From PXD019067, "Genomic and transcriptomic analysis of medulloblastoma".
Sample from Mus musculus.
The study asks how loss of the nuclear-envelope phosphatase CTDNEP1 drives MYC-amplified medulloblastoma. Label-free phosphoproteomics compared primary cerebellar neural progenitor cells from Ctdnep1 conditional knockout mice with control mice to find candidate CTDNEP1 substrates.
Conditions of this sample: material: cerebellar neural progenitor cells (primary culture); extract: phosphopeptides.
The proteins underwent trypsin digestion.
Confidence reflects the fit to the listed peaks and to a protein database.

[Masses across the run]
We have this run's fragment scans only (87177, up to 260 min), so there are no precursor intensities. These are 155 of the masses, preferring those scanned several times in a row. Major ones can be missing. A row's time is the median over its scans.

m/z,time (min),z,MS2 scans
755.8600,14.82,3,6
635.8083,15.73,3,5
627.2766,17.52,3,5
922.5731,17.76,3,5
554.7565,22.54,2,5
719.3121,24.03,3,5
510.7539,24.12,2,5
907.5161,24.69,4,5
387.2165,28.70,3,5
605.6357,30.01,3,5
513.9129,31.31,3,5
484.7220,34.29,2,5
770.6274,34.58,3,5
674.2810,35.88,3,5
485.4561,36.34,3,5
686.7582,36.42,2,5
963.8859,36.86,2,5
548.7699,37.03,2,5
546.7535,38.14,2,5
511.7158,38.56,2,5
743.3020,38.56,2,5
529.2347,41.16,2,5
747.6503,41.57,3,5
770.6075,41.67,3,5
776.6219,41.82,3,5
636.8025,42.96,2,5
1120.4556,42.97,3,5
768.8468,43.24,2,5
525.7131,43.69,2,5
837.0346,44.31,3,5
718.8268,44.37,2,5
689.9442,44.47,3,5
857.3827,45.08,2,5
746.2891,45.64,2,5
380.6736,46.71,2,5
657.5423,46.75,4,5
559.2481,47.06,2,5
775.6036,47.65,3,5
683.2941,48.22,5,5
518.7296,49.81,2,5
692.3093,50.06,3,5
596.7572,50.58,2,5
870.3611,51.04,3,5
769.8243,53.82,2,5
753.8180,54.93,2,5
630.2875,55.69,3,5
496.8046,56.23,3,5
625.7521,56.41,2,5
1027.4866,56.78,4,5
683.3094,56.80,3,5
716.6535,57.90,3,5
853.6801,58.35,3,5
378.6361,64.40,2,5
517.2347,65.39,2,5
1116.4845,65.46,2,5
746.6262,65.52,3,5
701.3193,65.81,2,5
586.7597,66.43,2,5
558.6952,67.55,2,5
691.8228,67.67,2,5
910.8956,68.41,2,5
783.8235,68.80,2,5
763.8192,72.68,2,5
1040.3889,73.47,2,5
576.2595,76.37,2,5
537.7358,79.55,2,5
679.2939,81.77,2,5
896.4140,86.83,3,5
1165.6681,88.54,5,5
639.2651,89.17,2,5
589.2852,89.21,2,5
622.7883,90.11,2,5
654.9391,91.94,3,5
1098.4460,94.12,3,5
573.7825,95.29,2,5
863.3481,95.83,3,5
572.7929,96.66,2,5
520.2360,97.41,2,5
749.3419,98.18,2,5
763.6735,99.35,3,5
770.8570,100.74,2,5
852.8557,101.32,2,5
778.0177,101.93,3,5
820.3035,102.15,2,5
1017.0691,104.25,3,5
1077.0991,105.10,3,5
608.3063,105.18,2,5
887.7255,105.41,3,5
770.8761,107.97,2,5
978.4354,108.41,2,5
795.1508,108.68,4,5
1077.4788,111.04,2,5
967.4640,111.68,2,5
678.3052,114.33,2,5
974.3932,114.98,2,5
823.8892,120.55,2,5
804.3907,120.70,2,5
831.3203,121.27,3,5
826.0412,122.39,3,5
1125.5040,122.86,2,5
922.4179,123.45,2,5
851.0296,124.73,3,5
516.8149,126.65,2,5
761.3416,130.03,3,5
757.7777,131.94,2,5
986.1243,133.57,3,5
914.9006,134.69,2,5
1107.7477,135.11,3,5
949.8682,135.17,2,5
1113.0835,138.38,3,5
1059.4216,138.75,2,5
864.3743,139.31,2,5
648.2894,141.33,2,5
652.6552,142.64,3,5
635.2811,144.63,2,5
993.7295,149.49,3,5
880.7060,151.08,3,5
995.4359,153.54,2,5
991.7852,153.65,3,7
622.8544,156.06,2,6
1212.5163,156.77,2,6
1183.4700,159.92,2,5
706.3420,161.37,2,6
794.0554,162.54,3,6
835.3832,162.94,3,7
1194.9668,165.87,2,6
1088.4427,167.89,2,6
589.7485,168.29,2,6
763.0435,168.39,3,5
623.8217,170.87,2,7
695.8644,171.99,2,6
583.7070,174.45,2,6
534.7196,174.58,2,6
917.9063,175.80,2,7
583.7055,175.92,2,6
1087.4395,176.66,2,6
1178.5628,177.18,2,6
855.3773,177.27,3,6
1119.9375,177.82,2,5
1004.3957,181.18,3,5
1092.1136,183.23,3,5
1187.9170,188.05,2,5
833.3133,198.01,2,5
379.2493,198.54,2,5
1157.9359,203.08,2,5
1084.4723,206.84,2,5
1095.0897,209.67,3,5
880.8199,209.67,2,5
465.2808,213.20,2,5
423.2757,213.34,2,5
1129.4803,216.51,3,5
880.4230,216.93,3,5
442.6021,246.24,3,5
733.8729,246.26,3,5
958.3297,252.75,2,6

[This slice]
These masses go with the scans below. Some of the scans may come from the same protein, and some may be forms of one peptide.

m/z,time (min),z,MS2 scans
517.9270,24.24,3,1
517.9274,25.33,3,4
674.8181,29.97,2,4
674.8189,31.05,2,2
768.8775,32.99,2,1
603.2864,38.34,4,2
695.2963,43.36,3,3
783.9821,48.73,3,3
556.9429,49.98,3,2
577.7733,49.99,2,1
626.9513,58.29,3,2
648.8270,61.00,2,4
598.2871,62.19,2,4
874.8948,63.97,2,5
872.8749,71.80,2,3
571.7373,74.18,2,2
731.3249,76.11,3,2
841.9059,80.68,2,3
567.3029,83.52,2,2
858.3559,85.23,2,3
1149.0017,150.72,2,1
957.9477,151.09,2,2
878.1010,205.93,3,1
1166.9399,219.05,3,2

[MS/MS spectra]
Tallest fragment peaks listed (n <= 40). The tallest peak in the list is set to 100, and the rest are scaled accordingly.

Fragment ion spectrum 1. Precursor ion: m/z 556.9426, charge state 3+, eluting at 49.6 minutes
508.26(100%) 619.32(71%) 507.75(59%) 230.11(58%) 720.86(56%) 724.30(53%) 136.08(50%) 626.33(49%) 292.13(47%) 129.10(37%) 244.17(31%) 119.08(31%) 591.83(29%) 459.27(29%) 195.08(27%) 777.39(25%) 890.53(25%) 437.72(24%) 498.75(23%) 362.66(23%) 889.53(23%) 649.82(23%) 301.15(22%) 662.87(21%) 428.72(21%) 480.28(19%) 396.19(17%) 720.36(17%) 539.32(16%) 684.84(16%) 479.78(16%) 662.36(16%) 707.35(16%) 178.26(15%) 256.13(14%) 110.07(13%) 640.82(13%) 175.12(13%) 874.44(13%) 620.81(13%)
Interpreted peaks:
244.17  y2
539.32  y5
889.53  y8
620.81  y11 2+
684.84  y13 2+
720.36  y14 2+
230.11  b2
301.15  b3
129.10  y1-H2O
479.78  y9-H3PO4 2+
508.26  b6-H2O
480.28  y9-H3PO4 2+ M+1
890.53  y8 M+1
Match: TQAAGPSS[Phospho]PPRPPTPK (confidence 85%)

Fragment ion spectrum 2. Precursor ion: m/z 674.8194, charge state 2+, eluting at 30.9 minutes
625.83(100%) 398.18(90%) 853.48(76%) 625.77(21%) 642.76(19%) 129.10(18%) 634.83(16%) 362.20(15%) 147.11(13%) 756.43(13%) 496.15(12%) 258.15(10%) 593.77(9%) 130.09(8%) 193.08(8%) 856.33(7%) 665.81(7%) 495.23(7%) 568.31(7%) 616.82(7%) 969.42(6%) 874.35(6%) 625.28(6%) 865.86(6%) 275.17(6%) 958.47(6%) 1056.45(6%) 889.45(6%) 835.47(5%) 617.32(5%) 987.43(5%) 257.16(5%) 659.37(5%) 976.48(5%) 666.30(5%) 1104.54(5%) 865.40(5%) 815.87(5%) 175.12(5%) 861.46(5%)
Interpreted peaks:
147.11  y1
275.17  y2
362.20  y3
659.37  y6
756.43  y7
853.48  y8
496.15  b4
874.35  b8
987.43  b9
129.10  y1-H2O
130.09  y1-NH3
257.16  y2-H2O
258.15  y2-NH3
835.47  y8-H2O
568.31  y11-H3PO4 2+
398.18  b4-H3PO4
495.23  b5-H3PO4
856.33  b8-H2O
889.45  b9-H3PO4
969.42  b9-H2O
976.48  b10-H3PO4
1056.45  b10-H2O
1104.54  b11-H3PO4
625.83  p-H3PO4 2+
665.81  p-H2O 2+
666.30  p-NH3 2+
Match: DRGS[Phospho]PPPSLSQK (confidence 99%)

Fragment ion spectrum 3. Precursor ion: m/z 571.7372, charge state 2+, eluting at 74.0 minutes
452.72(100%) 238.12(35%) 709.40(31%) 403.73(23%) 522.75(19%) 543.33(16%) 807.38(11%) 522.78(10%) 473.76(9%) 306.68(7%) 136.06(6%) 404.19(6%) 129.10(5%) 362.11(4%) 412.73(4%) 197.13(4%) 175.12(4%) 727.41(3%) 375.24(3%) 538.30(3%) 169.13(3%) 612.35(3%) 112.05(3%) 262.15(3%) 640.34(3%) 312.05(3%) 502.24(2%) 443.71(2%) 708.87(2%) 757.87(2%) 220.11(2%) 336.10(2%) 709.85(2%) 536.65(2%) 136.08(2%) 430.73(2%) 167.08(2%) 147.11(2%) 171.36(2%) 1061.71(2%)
Interpreted peaks:
175.12  y1
262.15  y2
375.24  y3
543.33  y5
807.38  y7
404.19  y7 2+
452.72  y8 2+
336.10  b3
612.35  y6-H3PO4
306.68  y6-H3PO4 2+
709.40  y7-H3PO4
403.73  y8-H3PO4 2+
443.71  y8-H2O 2+
238.12  b3-H3PO4
522.75  p-H3PO4 2+
362.11  int(PPS[Phospho])
Match: S[Phospho]APPS[Phospho]PALSR (confidence 99%)

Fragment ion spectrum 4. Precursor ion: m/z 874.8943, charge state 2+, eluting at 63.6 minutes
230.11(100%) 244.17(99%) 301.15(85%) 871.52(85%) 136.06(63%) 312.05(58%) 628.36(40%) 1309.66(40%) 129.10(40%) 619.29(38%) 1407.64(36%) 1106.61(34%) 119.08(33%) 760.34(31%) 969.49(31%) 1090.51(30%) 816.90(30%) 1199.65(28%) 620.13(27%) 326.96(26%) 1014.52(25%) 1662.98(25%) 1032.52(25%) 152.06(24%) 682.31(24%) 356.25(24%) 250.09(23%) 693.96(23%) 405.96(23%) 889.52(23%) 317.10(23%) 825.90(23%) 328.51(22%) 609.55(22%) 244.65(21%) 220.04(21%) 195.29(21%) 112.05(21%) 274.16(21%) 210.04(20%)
Against scan 1, the neutral mass is about 79.97 Da heavier. Shared peaks include that scan's b2, b3 and y2. Moved by the same mass, divided by the ion's charge: scan 1's y5 to 619.29, y8 to 969.49, y14 2+ to 760.34.
Interpreted peaks:
244.17  y2
619.29  y5
969.49  y8
760.34  y14 2+
230.11  b2
301.15  b3
129.10  y1-H2O
871.52  y8-H3PO4
682.31  b8-H3PO4
1032.52  b11-H3PO4
1407.64  b14-H3PO4
825.90  p-H3PO4 2+
Match: TQAAGPSS[Phospho]PPRPPT[Phospho]PK (confidence 80%); else TQAAGPS[Phospho]SPPRPPT[Phospho]PK (confidence 10%)
Localization is not certain.

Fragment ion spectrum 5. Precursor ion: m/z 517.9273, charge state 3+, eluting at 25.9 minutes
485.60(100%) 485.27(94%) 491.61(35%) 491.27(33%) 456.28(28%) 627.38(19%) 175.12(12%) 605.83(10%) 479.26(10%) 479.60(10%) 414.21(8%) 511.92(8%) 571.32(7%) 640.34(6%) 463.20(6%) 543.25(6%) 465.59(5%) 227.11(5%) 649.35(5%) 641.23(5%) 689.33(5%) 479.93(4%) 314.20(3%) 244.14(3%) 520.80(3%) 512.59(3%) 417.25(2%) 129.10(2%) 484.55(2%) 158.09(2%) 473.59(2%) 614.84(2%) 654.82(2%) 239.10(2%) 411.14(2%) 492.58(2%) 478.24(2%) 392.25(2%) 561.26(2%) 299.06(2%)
Interpreted peaks:
175.12  y1
417.25  y3
627.38  y5
314.20  y5 2+
392.25  y6 2+
456.28  y7 2+
520.80  y8 2+
571.32  y9 2+
654.82  y10 2+
244.14  b2
411.14  b3
641.23  b5
463.20  b7 2+
689.33  b11 2+
158.09  y1-NH3
605.83  y10-H3PO4 2+
227.11  b2-NH3
414.21  b4-H3PO4
543.25  b5-H3PO4
640.34  b11-H3PO4 2+
485.27  p-H3PO4 3+
511.92  p-H2O 3+
485.60  p-H3PO4 3+ M+1
Match: SRS[Phospho]TEQRPLLER (confidence 98%)

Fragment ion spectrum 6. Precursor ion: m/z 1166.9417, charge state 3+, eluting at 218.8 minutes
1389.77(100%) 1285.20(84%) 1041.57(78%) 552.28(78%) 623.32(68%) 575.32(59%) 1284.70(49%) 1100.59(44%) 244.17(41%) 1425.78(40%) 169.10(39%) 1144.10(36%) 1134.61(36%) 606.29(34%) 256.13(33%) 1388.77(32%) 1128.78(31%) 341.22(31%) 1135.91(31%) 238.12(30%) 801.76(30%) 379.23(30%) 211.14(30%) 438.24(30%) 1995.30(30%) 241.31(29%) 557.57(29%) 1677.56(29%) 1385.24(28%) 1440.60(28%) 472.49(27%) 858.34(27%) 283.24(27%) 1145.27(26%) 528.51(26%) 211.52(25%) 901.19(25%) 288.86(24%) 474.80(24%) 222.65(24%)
Interpreted peaks:
244.17  y2
575.32  y5
1041.57  y10
1388.77  y13
1100.59  y22 2+
1144.10  y23 2+
1284.70  y26 2+
1389.77  y28 2+
552.28  b6-H3PO4
623.32  b7-H3PO4
238.12  int(PTG-H2O)
256.13  int(PTG)
379.23  int(APLP)
1285.20  y26 2+ M+1
Match: NS[Phospho]PTGLAPLPALSPSALSPASTPHLPNLAAPSFPK (confidence 75%); else NSPT[Phospho]GLAPLPALSPSALSPASTPHLPNLAAPSFPK (confidence 15%)
Localization is not certain.

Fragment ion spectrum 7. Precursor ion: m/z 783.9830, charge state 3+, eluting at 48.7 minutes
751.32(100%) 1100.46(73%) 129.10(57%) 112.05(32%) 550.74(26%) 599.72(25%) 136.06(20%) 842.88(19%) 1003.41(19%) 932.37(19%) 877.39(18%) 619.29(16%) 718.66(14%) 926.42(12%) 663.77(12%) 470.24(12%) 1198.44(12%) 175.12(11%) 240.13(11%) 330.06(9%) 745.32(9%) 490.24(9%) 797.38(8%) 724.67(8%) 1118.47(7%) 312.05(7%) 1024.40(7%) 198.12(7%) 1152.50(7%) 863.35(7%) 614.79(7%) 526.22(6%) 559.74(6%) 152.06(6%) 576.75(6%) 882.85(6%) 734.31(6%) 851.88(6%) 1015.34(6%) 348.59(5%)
Interpreted peaks:
175.12  y1
490.24  y3
619.29  y4
734.31  y5
863.35  y6
1198.44  y9
599.72  y9 2+
663.77  y10 2+
1024.40  b10
1152.50  b11
576.75  b11 2+
932.37  y7-H3PO4
1003.41  y8-H3PO4
1100.46  y9-H3PO4
550.74  y9-H3PO4 2+
614.79  y10-H3PO4 2+
842.88  y14-H3PO4 2+
470.24  b6-H3PO4
797.38  b9-H3PO4
926.42  b10-H3PO4
751.32  p-H3PO4 3+
Match: AGGSKS[Phospho]PTEEKPAS[Phospho]EDEWER (confidence 75%); else AGGS[Phospho]KSPTEEKPAS[Phospho]EDEWER (confidence 20%)
Localization is not certain.

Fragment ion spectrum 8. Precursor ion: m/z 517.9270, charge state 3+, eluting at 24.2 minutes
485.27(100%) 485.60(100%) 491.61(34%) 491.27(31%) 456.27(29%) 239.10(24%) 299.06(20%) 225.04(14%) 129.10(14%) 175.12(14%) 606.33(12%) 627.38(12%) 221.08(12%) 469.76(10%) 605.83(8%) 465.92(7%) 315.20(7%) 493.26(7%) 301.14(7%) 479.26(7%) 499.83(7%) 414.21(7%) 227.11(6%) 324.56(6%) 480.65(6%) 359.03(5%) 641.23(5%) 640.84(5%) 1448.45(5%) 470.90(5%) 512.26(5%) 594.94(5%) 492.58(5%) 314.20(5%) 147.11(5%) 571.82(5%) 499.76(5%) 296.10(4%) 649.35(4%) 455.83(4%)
Same precursor as scan 5, but 2 min earlier. The peaks in common include scan 5's b5, y1, y5, y5 2+ and y7 2+.
Interpreted peaks:
175.12  y1
627.38  y5
314.20  y5 2+
456.27  y7 2+
641.23  b5
605.83  y10-H3PO4 2+
227.11  b2-NH3
414.21  b4-H3PO4
485.27  p-H3PO4 3+
485.60  p-H3PO4 3+ M+1
Match: SRS[Phospho]TEQRPLLER (confidence 65%); else SRST[Phospho]EQRPLLER (confidence 20%)
Localization is not certain.

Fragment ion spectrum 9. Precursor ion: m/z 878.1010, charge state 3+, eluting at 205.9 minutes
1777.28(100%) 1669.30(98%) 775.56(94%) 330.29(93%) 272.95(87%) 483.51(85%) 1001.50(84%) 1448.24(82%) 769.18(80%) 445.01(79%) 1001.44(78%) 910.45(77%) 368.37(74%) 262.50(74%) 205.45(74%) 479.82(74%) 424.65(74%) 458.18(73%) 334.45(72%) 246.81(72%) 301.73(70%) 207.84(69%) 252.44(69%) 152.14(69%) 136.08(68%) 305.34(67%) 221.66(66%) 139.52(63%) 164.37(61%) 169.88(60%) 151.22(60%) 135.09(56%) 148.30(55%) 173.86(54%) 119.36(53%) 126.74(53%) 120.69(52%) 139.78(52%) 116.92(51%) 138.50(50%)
Interpreted peaks: no assignments
Match: unassigned

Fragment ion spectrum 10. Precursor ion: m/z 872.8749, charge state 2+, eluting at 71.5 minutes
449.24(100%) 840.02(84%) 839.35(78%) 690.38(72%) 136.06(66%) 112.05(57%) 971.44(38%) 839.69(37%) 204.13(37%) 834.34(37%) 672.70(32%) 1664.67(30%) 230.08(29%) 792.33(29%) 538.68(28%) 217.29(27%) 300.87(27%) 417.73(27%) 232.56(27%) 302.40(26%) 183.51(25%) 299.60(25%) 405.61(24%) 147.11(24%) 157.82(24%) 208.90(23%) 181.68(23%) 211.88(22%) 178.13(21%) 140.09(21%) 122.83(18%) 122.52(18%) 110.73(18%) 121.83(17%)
Interpreted peaks:
147.11  y1
204.13  y2
449.24  y5
690.38  y8
230.08  b2
Match: NDGSQS[Phospho]DTAVGALGTSGK (confidence 40%); else NDGSQSDT[Phospho]AVGALGTSGK (confidence 35%); else NDGS[Phospho]QSDTAVGALGTSGK (confidence 15%)
Localization is not certain.

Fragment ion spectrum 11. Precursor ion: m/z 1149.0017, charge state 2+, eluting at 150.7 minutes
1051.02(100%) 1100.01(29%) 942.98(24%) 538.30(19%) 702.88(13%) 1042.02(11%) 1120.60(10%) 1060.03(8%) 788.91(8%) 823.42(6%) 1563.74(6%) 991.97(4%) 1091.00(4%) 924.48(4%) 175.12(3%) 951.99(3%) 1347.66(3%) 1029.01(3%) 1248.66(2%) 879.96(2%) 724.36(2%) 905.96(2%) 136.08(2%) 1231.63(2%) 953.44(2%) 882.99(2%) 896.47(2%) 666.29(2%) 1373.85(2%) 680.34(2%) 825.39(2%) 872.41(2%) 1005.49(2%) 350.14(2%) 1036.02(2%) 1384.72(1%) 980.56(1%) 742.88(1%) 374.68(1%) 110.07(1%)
Interpreted peaks:
175.12  y1
538.30  y4
724.36  y6
924.48  y8
1120.60  y10
1248.66  y11
702.88  y12 2+
788.91  y14 2+
872.41  y15 2+
1231.63  y11-NH3
879.96  y16-H3PO4 2+
991.97  y18-H3PO4 2+
1100.01  p-H3PO4 2+
350.14  int(ADY)
136.08  Y immonium
Match: TDGS[Phospho]IS[Phospho]GDRQPVTVADYISR (confidence 70%); else T[Phospho]DGSIS[Phospho]GDRQPVTVADYISR (confidence 30%)
Localization is not certain.

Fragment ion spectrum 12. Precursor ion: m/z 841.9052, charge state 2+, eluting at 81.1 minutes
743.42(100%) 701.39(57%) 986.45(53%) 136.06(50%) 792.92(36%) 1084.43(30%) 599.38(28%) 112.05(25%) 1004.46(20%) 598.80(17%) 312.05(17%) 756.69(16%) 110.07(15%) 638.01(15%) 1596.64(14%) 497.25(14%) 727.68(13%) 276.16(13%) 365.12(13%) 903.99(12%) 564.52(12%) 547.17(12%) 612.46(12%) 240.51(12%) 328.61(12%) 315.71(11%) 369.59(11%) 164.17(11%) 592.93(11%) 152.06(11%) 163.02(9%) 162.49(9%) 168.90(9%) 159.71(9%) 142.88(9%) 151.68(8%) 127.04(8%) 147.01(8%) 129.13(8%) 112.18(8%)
Interpreted peaks:
276.16  y2
599.38  y5
1084.43  b9
986.45  b9-H3PO4
598.80  b11-H3PO4 2+
792.92  p-H3PO4 2+
Match: S[Phospho]RSTTELNDPLIEK (confidence 40%); else SRS[Phospho]TTELNDPLIEK (confidence 5%); else SRSTT[Phospho]ELNDPLIEK (confidence 5%); else SRST[Phospho]TELNDPLIEK (confidence 5%)
Localization is not certain.

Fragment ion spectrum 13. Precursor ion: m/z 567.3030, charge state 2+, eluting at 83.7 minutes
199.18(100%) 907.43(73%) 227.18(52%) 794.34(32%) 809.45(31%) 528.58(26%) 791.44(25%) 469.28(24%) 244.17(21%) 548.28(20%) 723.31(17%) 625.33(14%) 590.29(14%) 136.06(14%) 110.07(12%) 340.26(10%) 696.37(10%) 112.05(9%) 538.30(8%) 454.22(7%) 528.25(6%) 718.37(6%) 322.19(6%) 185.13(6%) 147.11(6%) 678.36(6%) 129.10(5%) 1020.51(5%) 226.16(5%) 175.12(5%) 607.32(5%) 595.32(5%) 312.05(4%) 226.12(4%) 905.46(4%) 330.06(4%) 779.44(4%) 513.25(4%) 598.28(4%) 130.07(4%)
Interpreted peaks:
147.11  y1
244.17  y2
469.28  y4
723.31  y6
794.34  y7
907.43  y8
454.22  y8 2+
1020.51  y9
227.18  b2
340.26  b3
129.10  y1-H2O
226.16  y2-H2O
538.30  y5-H3PO4
625.33  y6-H3PO4
696.37  y7-H3PO4
809.45  y8-H3PO4
199.18  a2
185.13  int(LA)
226.12  int(PQ)
Match: LILASS[Phospho]PQPK (confidence 95%)

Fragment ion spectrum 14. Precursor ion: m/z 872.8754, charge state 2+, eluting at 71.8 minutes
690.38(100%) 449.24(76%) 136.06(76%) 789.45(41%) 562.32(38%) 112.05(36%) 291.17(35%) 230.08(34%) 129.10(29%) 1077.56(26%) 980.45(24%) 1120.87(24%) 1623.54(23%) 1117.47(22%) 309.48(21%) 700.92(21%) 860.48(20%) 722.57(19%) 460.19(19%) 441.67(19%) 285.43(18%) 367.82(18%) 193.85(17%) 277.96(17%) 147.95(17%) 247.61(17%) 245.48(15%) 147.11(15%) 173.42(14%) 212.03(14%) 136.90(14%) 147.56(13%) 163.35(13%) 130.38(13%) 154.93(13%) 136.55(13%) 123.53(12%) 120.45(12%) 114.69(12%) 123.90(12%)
Interpreted peaks:
147.11  y1
291.17  y3
449.24  y5
562.32  y6
690.38  y8
789.45  y9
860.48  y10
230.08  b2
129.10  y1-H2O
Match: NDGSQS[Phospho]DTAVGALGTSGK (confidence 60%); else NDGS[Phospho]QSDTAVGALGTSGK (confidence 25%)
Localization is not certain.

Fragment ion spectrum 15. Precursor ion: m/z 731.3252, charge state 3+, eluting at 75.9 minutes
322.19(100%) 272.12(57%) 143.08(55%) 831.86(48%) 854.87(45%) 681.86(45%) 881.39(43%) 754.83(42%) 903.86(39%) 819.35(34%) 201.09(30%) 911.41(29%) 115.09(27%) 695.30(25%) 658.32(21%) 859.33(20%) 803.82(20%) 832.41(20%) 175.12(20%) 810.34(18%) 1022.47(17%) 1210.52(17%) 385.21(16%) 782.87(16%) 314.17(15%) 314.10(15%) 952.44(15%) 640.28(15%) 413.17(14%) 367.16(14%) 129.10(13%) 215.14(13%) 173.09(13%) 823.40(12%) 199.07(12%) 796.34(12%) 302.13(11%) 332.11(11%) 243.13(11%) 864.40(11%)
Interpreted peaks:
175.12  y1
658.32  y5
796.34  y13 2+
831.86  y14 2+
881.39  y15 2+
332.11  b3
864.40  y7-H2O
1022.47  y9-H3PO4
782.87  y14-H3PO4 2+
832.41  y15-H3PO4 2+
314.10  b3-H2O
413.17  b4-H2O
302.13  int(DSV)
Match: EDSVVAETQLAS[Phospho]HSPEEQR (confidence 70%); else EDSVVAETQLASHS[Phospho]PEEQR (confidence 15%)
Localization is not certain.

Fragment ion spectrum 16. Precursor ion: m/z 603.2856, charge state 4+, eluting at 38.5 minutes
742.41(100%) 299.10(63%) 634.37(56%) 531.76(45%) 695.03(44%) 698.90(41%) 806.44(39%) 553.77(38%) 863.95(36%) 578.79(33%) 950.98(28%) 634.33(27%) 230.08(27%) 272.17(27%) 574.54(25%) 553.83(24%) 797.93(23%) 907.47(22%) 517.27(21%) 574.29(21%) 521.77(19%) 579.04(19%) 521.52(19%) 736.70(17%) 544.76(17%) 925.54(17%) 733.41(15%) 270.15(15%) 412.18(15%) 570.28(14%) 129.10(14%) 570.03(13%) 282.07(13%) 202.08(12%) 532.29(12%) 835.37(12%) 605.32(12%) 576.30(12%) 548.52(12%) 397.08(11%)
Interpreted peaks:
634.37  y5
925.54  y8
698.90  y12 2+
742.41  y13 2+
806.44  y14 2+
863.95  y15 2+
576.30  y15 3+
907.47  y16 2+
605.32  y16 3+
950.98  y17 2+
634.33  y17 3+
230.08  b2
397.08  b3
129.10  y1-H2O
733.41  y13-H2O 2+
797.93  y14-NH3 2+
299.10  b3-H3PO4
412.18  b4-H3PO4
202.08  a2
578.79  p-H3PO4 4+
579.04  p-H3PO4 4+ M+1
Match: NDS[Phospho]LSSDQSESVRPPPPRPHK (confidence 98%)

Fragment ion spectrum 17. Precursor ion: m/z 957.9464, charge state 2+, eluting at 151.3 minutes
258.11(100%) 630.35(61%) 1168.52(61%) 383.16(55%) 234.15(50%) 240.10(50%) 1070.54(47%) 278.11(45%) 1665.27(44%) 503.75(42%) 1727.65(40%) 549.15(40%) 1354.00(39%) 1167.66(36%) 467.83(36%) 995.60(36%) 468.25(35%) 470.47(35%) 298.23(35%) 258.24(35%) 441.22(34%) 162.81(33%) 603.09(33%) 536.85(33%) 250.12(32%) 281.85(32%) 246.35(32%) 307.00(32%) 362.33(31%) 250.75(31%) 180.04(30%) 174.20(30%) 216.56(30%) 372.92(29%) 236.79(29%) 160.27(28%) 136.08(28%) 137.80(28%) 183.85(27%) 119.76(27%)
Interpreted peaks:
234.15  y2
630.35  y6
1168.52  y11
258.11  b2
1070.54  y11-H3PO4
240.10  b2-H2O
136.08  Y immonium
Match: EQVYNISINGS[Phospho]PLADSK (confidence 70%); else EQVYNIS[Phospho]INGSPLADSK (confidence 20%)
Localization is not certain.

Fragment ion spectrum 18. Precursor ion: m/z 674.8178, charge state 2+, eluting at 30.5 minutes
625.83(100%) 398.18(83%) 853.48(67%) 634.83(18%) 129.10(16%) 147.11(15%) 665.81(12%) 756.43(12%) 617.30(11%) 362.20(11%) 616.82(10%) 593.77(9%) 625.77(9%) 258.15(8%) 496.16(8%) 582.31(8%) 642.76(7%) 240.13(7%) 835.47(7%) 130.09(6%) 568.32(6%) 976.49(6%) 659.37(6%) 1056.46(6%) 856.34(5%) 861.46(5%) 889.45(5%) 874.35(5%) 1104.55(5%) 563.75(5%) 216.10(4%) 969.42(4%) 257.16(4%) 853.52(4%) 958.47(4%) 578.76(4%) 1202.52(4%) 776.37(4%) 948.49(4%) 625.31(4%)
Same precursor as scan 2 and at about the same time. Recurring here: that scan's b4, b8, y1, y3, y6, y7 and y8.
Interpreted peaks:
147.11  y1
362.20  y3
659.37  y6
756.43  y7
853.48  y8
617.30  y11 2+
496.16  b4
874.35  b8
1202.52  b11
129.10  y1-H2O
130.09  y1-NH3
257.16  y2-H2O
258.15  y2-NH3
835.47  y8-H2O
568.32  y11-H3PO4 2+
398.18  b4-H3PO4
776.37  b8-H3PO4
856.34  b8-H2O
889.45  b9-H3PO4
969.42  b9-H2O
976.49  b10-H3PO4
1056.46  b10-H2O
1104.55  b11-H3PO4
625.83  p-H3PO4 2+
665.81  p-H2O 2+
216.10  int(SQ)
Match: DRGS[Phospho]PPPSLSQK (confidence 99%)

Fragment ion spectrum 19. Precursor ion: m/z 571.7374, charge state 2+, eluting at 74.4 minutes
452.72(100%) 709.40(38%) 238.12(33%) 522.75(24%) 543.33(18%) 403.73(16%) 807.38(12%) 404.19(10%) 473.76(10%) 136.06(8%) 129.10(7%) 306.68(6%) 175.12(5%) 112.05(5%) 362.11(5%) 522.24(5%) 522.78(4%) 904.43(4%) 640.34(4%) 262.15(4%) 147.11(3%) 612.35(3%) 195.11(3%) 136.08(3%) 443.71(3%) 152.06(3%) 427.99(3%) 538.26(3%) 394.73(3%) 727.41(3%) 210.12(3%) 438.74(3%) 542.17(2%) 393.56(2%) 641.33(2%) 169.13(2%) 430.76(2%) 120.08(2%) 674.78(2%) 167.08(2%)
Same precursor as scan 3 and at about the same time. The peaks in common include scan 3's y1, y2, y5, y7, y7 2+ and y8 2+.
Interpreted peaks:
175.12  y1
262.15  y2
543.33  y5
807.38  y7
404.19  y7 2+
904.43  y8
452.72  y8 2+
612.35  y6-H3PO4
306.68  y6-H3PO4 2+
709.40  y7-H3PO4
403.73  y8-H3PO4 2+
443.71  y8-H2O 2+
238.12  b3-H3PO4
522.75  p-H3PO4 2+
195.11  int(PP)
362.11  int(PPS[Phospho])
Match: S[Phospho]APPS[Phospho]PALSR (confidence 99%)

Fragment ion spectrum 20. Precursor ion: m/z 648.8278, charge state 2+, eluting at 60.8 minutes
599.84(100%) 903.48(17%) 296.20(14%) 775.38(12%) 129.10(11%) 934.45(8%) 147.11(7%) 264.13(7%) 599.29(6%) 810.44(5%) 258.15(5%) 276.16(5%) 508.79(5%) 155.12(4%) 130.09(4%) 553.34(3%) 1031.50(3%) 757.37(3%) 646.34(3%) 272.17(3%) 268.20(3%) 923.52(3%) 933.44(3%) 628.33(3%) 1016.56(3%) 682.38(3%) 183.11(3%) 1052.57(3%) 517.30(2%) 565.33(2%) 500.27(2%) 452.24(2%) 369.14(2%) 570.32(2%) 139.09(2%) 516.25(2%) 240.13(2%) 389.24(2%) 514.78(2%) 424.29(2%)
Interpreted peaks:
147.11  y1
276.16  y2
389.24  y3
517.30  y4
646.34  y5
775.38  y6
903.48  y7
452.24  y7 2+
1016.56  y8
508.79  y8 2+
565.33  y9 2+
129.10  y1-H2O
130.09  y1-NH3
258.15  y2-H2O
500.27  y4-NH3
628.33  y5-H2O
757.37  y6-H2O
183.11  b2-H3PO4
296.20  b3-H3PO4
424.29  b4-H3PO4
553.34  b5-H3PO4
682.38  b6-H3PO4
810.44  b7-H3PO4
923.52  b8-H3PO4
1052.57  b9-H3PO4
599.84  p-H3PO4 2+
Match: S[Phospho]LLKEEQLEK (confidence 99%)

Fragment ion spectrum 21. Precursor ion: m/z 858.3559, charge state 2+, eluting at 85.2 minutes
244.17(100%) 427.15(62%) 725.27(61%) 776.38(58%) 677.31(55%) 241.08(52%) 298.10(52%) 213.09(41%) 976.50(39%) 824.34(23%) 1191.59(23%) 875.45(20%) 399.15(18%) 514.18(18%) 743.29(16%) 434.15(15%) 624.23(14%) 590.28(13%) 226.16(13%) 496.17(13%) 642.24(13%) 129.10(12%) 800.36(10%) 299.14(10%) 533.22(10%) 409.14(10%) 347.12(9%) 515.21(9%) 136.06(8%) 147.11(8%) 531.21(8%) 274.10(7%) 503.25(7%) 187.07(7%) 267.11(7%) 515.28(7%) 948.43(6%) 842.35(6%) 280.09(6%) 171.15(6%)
Interpreted peaks:
147.11  y1
244.17  y2
503.25  y5
590.28  y6
677.31  y7
776.38  y8
875.45  y9
976.50  y10
1191.59  y12
129.10  y1-H2O
226.16  y2-H2O
241.08  b2-H3PO4
298.10  b3-H3PO4
427.15  b4-H3PO4
514.18  b5-H3PO4
642.24  b6-H3PO4
743.29  b7-H3PO4
842.35  b8-H3PO4
187.07  int(EG)
213.09  int(DP)
274.10  int(GES)
347.12  int(SGSD)
Match: [Acetyl]-S[Phospho]EGESQTVVSSGSDPK (confidence 99%)

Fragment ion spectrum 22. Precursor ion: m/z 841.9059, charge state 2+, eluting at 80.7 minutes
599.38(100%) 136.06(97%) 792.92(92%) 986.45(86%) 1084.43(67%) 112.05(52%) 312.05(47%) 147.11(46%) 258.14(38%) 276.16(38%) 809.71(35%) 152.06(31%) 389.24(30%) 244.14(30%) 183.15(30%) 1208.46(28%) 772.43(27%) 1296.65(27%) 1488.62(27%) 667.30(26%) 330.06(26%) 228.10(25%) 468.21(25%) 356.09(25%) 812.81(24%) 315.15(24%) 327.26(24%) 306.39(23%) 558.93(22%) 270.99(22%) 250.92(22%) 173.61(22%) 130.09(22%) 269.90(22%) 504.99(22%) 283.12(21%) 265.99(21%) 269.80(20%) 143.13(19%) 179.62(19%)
Interpreted peaks:
147.11  y1
276.16  y2
389.24  y3
599.38  y5
244.14  b2
1084.43  b9
130.09  y1-NH3
258.14  y2-H2O
986.45  b9-H3PO4
792.92  p-H3PO4 2+
Match: SRS[Phospho]TTELNDPLIEK (confidence 35%); else SRSTT[Phospho]ELNDPLIEK (confidence 25%); else SRST[Phospho]TELNDPLIEK (confidence 20%); else S[Phospho]RSTTELNDPLIEK (confidence 5%)
Localization is not certain.

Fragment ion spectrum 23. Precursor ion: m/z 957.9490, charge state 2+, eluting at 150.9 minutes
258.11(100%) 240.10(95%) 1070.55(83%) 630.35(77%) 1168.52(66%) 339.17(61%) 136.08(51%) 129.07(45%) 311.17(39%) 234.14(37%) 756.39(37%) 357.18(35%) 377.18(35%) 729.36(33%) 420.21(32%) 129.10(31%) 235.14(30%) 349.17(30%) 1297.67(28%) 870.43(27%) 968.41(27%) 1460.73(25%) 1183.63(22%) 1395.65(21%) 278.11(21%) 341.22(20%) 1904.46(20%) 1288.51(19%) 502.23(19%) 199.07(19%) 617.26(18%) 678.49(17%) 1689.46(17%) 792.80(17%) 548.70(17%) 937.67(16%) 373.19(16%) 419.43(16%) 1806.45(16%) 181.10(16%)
Interpreted peaks:
234.14  y2
349.17  y3
420.21  y4
630.35  y6
968.41  y9
1168.52  y11
1395.65  y13
258.11  b2
357.18  b3
129.10  y1-H2O
756.39  y8-H3PO4
870.43  y9-H3PO4
1070.55  y11-H3PO4
1183.63  y12-H3PO4
1297.67  y13-H3PO4
1460.73  y14-H3PO4
240.10  b2-H2O
339.17  b3-H2O
502.23  b4-H2O
617.26  b5-NH3
729.36  b6-H2O
278.11  int(YN)
377.18  int(VYN)
136.08  Y immonium
Match: EQVYNISINGS[Phospho]PLADSK (confidence 99%)

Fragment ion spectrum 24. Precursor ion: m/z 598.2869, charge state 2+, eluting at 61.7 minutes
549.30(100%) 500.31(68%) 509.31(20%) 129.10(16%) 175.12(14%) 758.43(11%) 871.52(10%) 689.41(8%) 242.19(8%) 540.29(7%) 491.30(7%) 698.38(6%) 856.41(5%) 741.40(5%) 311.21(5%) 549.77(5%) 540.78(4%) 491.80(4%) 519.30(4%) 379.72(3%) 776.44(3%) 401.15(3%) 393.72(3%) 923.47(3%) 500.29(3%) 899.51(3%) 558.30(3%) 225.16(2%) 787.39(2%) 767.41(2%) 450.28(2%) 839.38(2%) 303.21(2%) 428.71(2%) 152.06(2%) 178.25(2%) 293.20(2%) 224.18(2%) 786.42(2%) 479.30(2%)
Interpreted peaks:
175.12  y1
303.21  y2
242.19  b2
519.30  y4-H3PO4
856.41  y7-H3PO4
428.71  y7-H3PO4 2+
224.18  b2-H2O
225.16  b2-NH3
923.47  b8-H3PO4
549.30  p-H3PO4 2+
Match: KIVAS[Phospho]FS[Phospho]KR (confidence 98%)

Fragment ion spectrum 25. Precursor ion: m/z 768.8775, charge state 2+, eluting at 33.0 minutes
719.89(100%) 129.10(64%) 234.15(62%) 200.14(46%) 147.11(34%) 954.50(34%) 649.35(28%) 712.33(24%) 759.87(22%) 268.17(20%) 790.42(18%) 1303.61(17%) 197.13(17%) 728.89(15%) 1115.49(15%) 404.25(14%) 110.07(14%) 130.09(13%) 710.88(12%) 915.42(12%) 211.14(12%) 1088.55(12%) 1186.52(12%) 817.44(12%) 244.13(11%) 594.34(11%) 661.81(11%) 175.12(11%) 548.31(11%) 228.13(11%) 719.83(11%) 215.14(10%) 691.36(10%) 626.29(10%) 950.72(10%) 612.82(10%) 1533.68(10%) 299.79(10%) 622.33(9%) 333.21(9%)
Interpreted peaks:
147.11  y1
234.15  y2
333.21  y3
404.25  y4
548.31  y6
649.35  y7
915.42  y9
626.29  y12 2+
661.81  y13 2+
712.33  y14 2+
215.14  b2
622.33  b6
1303.61  b13
129.10  y1-H2O
130.09  y1-NH3
817.44  y9-H3PO4
954.50  y10-H3PO4
612.82  y13-H3PO4 2+
197.13  b2-H2O
268.17  b3-H2O
691.36  b7-H3PO4
790.42  b8-H3PO4
1115.49  b11-H2O
1186.52  b12-H2O
594.34  a6
719.89  p-H3PO4 2+
759.87  p-H2O 2+
244.13  int(TAA)
110.07  H immonium
Match: ITAAQHS[Phospho]VTGSAVSK (confidence 98%)

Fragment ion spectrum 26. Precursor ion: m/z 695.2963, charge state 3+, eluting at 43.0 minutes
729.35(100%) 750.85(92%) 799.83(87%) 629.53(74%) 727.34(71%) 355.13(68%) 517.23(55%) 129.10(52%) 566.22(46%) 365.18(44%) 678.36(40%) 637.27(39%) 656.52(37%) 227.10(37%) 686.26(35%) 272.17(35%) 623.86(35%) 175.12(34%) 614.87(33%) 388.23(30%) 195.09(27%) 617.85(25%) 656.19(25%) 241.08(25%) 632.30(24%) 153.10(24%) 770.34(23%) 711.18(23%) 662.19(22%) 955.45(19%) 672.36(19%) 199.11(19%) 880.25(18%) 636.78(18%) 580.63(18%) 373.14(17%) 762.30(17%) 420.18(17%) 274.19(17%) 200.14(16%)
Interpreted peaks:
770.34  y6
799.83  y13 2+
373.14  b3
129.10  y1-H2O
200.14  y2-H2O
672.36  y6-H3PO4
750.85  y13-H3PO4 2+
241.08  b2-H2O
355.13  b3-H2O
Match: EENLPEESEEQKQS[Phospho]EAK (confidence 60%)

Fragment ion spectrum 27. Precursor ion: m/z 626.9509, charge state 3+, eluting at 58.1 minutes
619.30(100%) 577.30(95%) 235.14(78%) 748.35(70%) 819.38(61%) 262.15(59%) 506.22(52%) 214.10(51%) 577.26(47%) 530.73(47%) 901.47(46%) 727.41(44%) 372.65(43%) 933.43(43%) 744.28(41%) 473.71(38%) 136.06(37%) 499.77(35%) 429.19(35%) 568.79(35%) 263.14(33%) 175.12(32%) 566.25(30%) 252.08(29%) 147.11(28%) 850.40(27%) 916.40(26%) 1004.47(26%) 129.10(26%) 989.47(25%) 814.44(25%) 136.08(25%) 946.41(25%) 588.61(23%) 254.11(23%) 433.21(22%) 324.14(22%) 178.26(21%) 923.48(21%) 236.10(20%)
Interpreted peaks:
175.12  y1
262.15  y2
506.22  y4
619.30  y5
748.35  y6
819.38  y7
933.43  y8
1004.47  y9
946.41  b8
473.71  b8 2+
530.73  b9 2+
566.25  b10 2+
916.40  y8-NH3
744.28  b6-H2O
372.65  b6-H2O 2+
429.19  b7-H2O 2+
Match: RHS[Phospho]DVSLANAELEDSR (confidence 80%); else RHSDVS[Phospho]LANAELEDSR (confidence 20%)
Localization is not certain.

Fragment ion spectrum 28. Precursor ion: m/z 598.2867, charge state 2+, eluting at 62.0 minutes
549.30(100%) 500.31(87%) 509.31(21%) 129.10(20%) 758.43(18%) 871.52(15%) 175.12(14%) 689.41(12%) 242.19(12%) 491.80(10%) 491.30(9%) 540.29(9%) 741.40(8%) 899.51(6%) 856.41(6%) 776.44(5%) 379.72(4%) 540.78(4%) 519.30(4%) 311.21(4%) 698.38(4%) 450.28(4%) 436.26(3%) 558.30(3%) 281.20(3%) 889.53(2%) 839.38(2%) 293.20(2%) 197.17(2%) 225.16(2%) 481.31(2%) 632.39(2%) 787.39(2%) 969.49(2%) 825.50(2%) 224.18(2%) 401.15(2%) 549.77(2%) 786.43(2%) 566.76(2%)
Interpreted peaks:
175.12  y1
242.19  b2
519.30  y4-H3PO4
856.41  y7-H3PO4
969.49  y8-H3PO4
224.18  b2-H2O
225.16  b2-NH3
481.31  b5-H3PO4
549.30  p-H3PO4 2+
Match: KIVAS[Phospho]FS[Phospho]KR (confidence 98%)

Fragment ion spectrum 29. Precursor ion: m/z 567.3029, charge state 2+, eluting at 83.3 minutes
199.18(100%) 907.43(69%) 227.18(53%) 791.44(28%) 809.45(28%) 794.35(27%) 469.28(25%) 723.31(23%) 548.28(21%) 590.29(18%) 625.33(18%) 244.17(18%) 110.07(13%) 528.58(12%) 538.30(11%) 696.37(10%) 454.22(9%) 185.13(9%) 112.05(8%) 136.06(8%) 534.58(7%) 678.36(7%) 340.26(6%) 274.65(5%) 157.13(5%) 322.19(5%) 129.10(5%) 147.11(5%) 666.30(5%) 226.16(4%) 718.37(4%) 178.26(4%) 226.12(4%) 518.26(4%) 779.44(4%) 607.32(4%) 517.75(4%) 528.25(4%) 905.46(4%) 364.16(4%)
Same precursor as scan 13 and at about the same time. The peaks in common include scan 13's b3, y1, y2, y4, y6, y7, y8 and y8 2+.
Interpreted peaks:
147.11  y1
244.17  y2
469.28  y4
723.31  y6
794.35  y7
907.43  y8
454.22  y8 2+
227.18  b2
340.26  b3
129.10  y1-H2O
226.16  y2-H2O
538.30  y5-H3PO4
625.33  y6-H3PO4
696.37  y7-H3PO4
809.45  y8-H3PO4
199.18  a2
157.13  int(LA-CO)
185.13  int(LA)
226.12  int(PQ)
Match: LILASS[Phospho]PQPK (confidence 95%)

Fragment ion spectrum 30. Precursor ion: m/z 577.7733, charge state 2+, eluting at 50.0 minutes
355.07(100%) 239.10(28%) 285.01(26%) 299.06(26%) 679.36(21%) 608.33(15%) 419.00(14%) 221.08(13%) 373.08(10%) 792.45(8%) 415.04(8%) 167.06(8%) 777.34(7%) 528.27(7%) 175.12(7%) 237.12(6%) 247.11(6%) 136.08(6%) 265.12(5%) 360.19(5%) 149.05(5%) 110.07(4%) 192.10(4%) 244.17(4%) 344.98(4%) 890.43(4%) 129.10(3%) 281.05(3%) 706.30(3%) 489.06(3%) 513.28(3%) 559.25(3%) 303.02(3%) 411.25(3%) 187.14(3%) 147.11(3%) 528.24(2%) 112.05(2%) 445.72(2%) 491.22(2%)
Interpreted peaks:
175.12  y1
411.25  y3
706.30  y6
777.34  y7
890.43  y8
445.72  y8 2+
265.12  b2
608.33  y6-H3PO4
679.36  y7-H3PO4
792.45  y8-H3PO4
247.11  b2-H2O
360.19  b3-H2O
237.12  a2
110.07  H immonium
136.08  Y immonium
Match: YTIAGAS[Phospho]VHR (confidence 99%)

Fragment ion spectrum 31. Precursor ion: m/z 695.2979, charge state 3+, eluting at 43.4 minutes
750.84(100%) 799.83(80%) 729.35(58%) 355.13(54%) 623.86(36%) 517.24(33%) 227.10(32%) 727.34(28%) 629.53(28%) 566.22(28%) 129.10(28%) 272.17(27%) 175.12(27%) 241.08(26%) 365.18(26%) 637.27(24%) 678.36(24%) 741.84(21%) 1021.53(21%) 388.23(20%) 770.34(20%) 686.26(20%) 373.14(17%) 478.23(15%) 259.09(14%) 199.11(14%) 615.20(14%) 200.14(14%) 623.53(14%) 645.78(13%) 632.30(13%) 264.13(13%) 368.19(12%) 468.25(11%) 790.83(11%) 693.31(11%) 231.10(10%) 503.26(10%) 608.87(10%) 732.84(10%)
Interpreted peaks:
770.34  y6
799.83  y13 2+
259.09  b2
373.14  b3
129.10  y1-H2O
200.14  y2-H2O
750.84  y13-H3PO4 2+
790.83  y13-H2O 2+
241.08  b2-H2O
355.13  b3-H2O
231.10  a2
Match: EENLPEESEEQKQS[Phospho]EAK (confidence 85%)

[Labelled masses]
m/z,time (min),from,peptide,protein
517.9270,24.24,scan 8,SRS[Phospho]TEQRPLLER (site uncertain),Rims2
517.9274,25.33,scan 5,SRS[Phospho]TEQRPLLER,Rims2
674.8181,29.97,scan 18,DRGS[Phospho]PPPSLSQK,Pimreg
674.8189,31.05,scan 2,DRGS[Phospho]PPPSLSQK,Pimreg
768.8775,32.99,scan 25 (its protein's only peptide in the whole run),ITAAQHS[Phospho]VTGSAVSK,Picalm (rests on one peptide)
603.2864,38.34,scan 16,NDS[Phospho]LSSDQSESVRPPPPRPHK,Rims2
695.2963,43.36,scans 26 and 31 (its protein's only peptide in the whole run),EENLPEESEEQKQS[Phospho]EAK,Golim4 (rests on one peptide)
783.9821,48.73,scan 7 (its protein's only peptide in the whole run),AGGSKS[Phospho]PTEEKPAS[Phospho]EDEWER (site uncertain),Dhx16 (rests on one peptide)
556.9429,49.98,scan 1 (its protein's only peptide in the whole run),TQAAGPSS[Phospho]PPRPPTPK,Xrcc1 (rests on one peptide)
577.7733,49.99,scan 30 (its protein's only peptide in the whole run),YTIAGAS[Phospho]VHR,Ckap2 (rests on one peptide)
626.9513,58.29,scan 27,RHS[Phospho]DVSLANAELEDSR (site uncertain),Rims2
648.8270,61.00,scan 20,S[Phospho]LLKEEQLEK,Pimreg
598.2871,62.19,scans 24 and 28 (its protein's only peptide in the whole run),KIVAS[Phospho]FS[Phospho]KR,Fbxo21 (rests on one peptide)
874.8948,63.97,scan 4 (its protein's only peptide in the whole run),TQAAGPSS[Phospho]PPRPPT[Phospho]PK (site uncertain),Xrcc1 (rests on one peptide)
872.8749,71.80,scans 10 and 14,NDGSQS[Phospho]DTAVGALGTSGK (site uncertain),Rims2
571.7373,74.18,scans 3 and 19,S[Phospho]APPS[Phospho]PALSR,Rims2
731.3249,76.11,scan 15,EDSVVAETQLAS[Phospho]HSPEEQR (site uncertain),Lmo7
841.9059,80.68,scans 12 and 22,S[Phospho]RSTTELNDPLIEK (only a guess),"Lmo7, if the peptide is right"
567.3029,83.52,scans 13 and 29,LILASS[Phospho]PQPK,Fam193a
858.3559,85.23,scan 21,[Acetyl]-S[Phospho]EGESQTVVSSGSDPK,Nrbp1
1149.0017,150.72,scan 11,TDGS[Phospho]IS[Phospho]GDRQPVTVADYISR (site uncertain),Fxr2
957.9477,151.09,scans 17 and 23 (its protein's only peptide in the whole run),EQVYNISINGS[Phospho]PLADSK,Cdca8 (rests on one peptide)
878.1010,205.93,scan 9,not assigned,-
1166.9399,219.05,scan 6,NS[Phospho]PTGLAPLPALSPSALSPASTPHLPNLAAPSFPK (site uncertain),Fam193a

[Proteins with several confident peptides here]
- Scans 2, 18 and 20: 2 peptides of Protein PIMREG (Pimreg, Q8BFY7). These scans cover residues 16-25 and 125-136 of its 231 residues.
- Scans 3, 5, 8, 10, 14, 16, 19 and 27: 5 peptides of Regulating synaptic membrane exocytosis 2 (Rims2, D9HP81). These scans cover residues 367-382, 480-500, 1079-1090, 1117-1126 and 1288-1305 of its 1572 residues.
- Scans 6, 13 and 29: 2 peptides of Protein FAM193A (Fam193a, Q8CGI1). These scans cover residues 671-705 and 1146-1155 of its 1231 residues.
- Scans 15 and 22: 2 peptides of LIM domain only 7 (Lmo7, A0AAQ4VMW3). These scans cover residues 800-818 and 1458-1471 of its 1713 residues. Scan 12 may belong here too.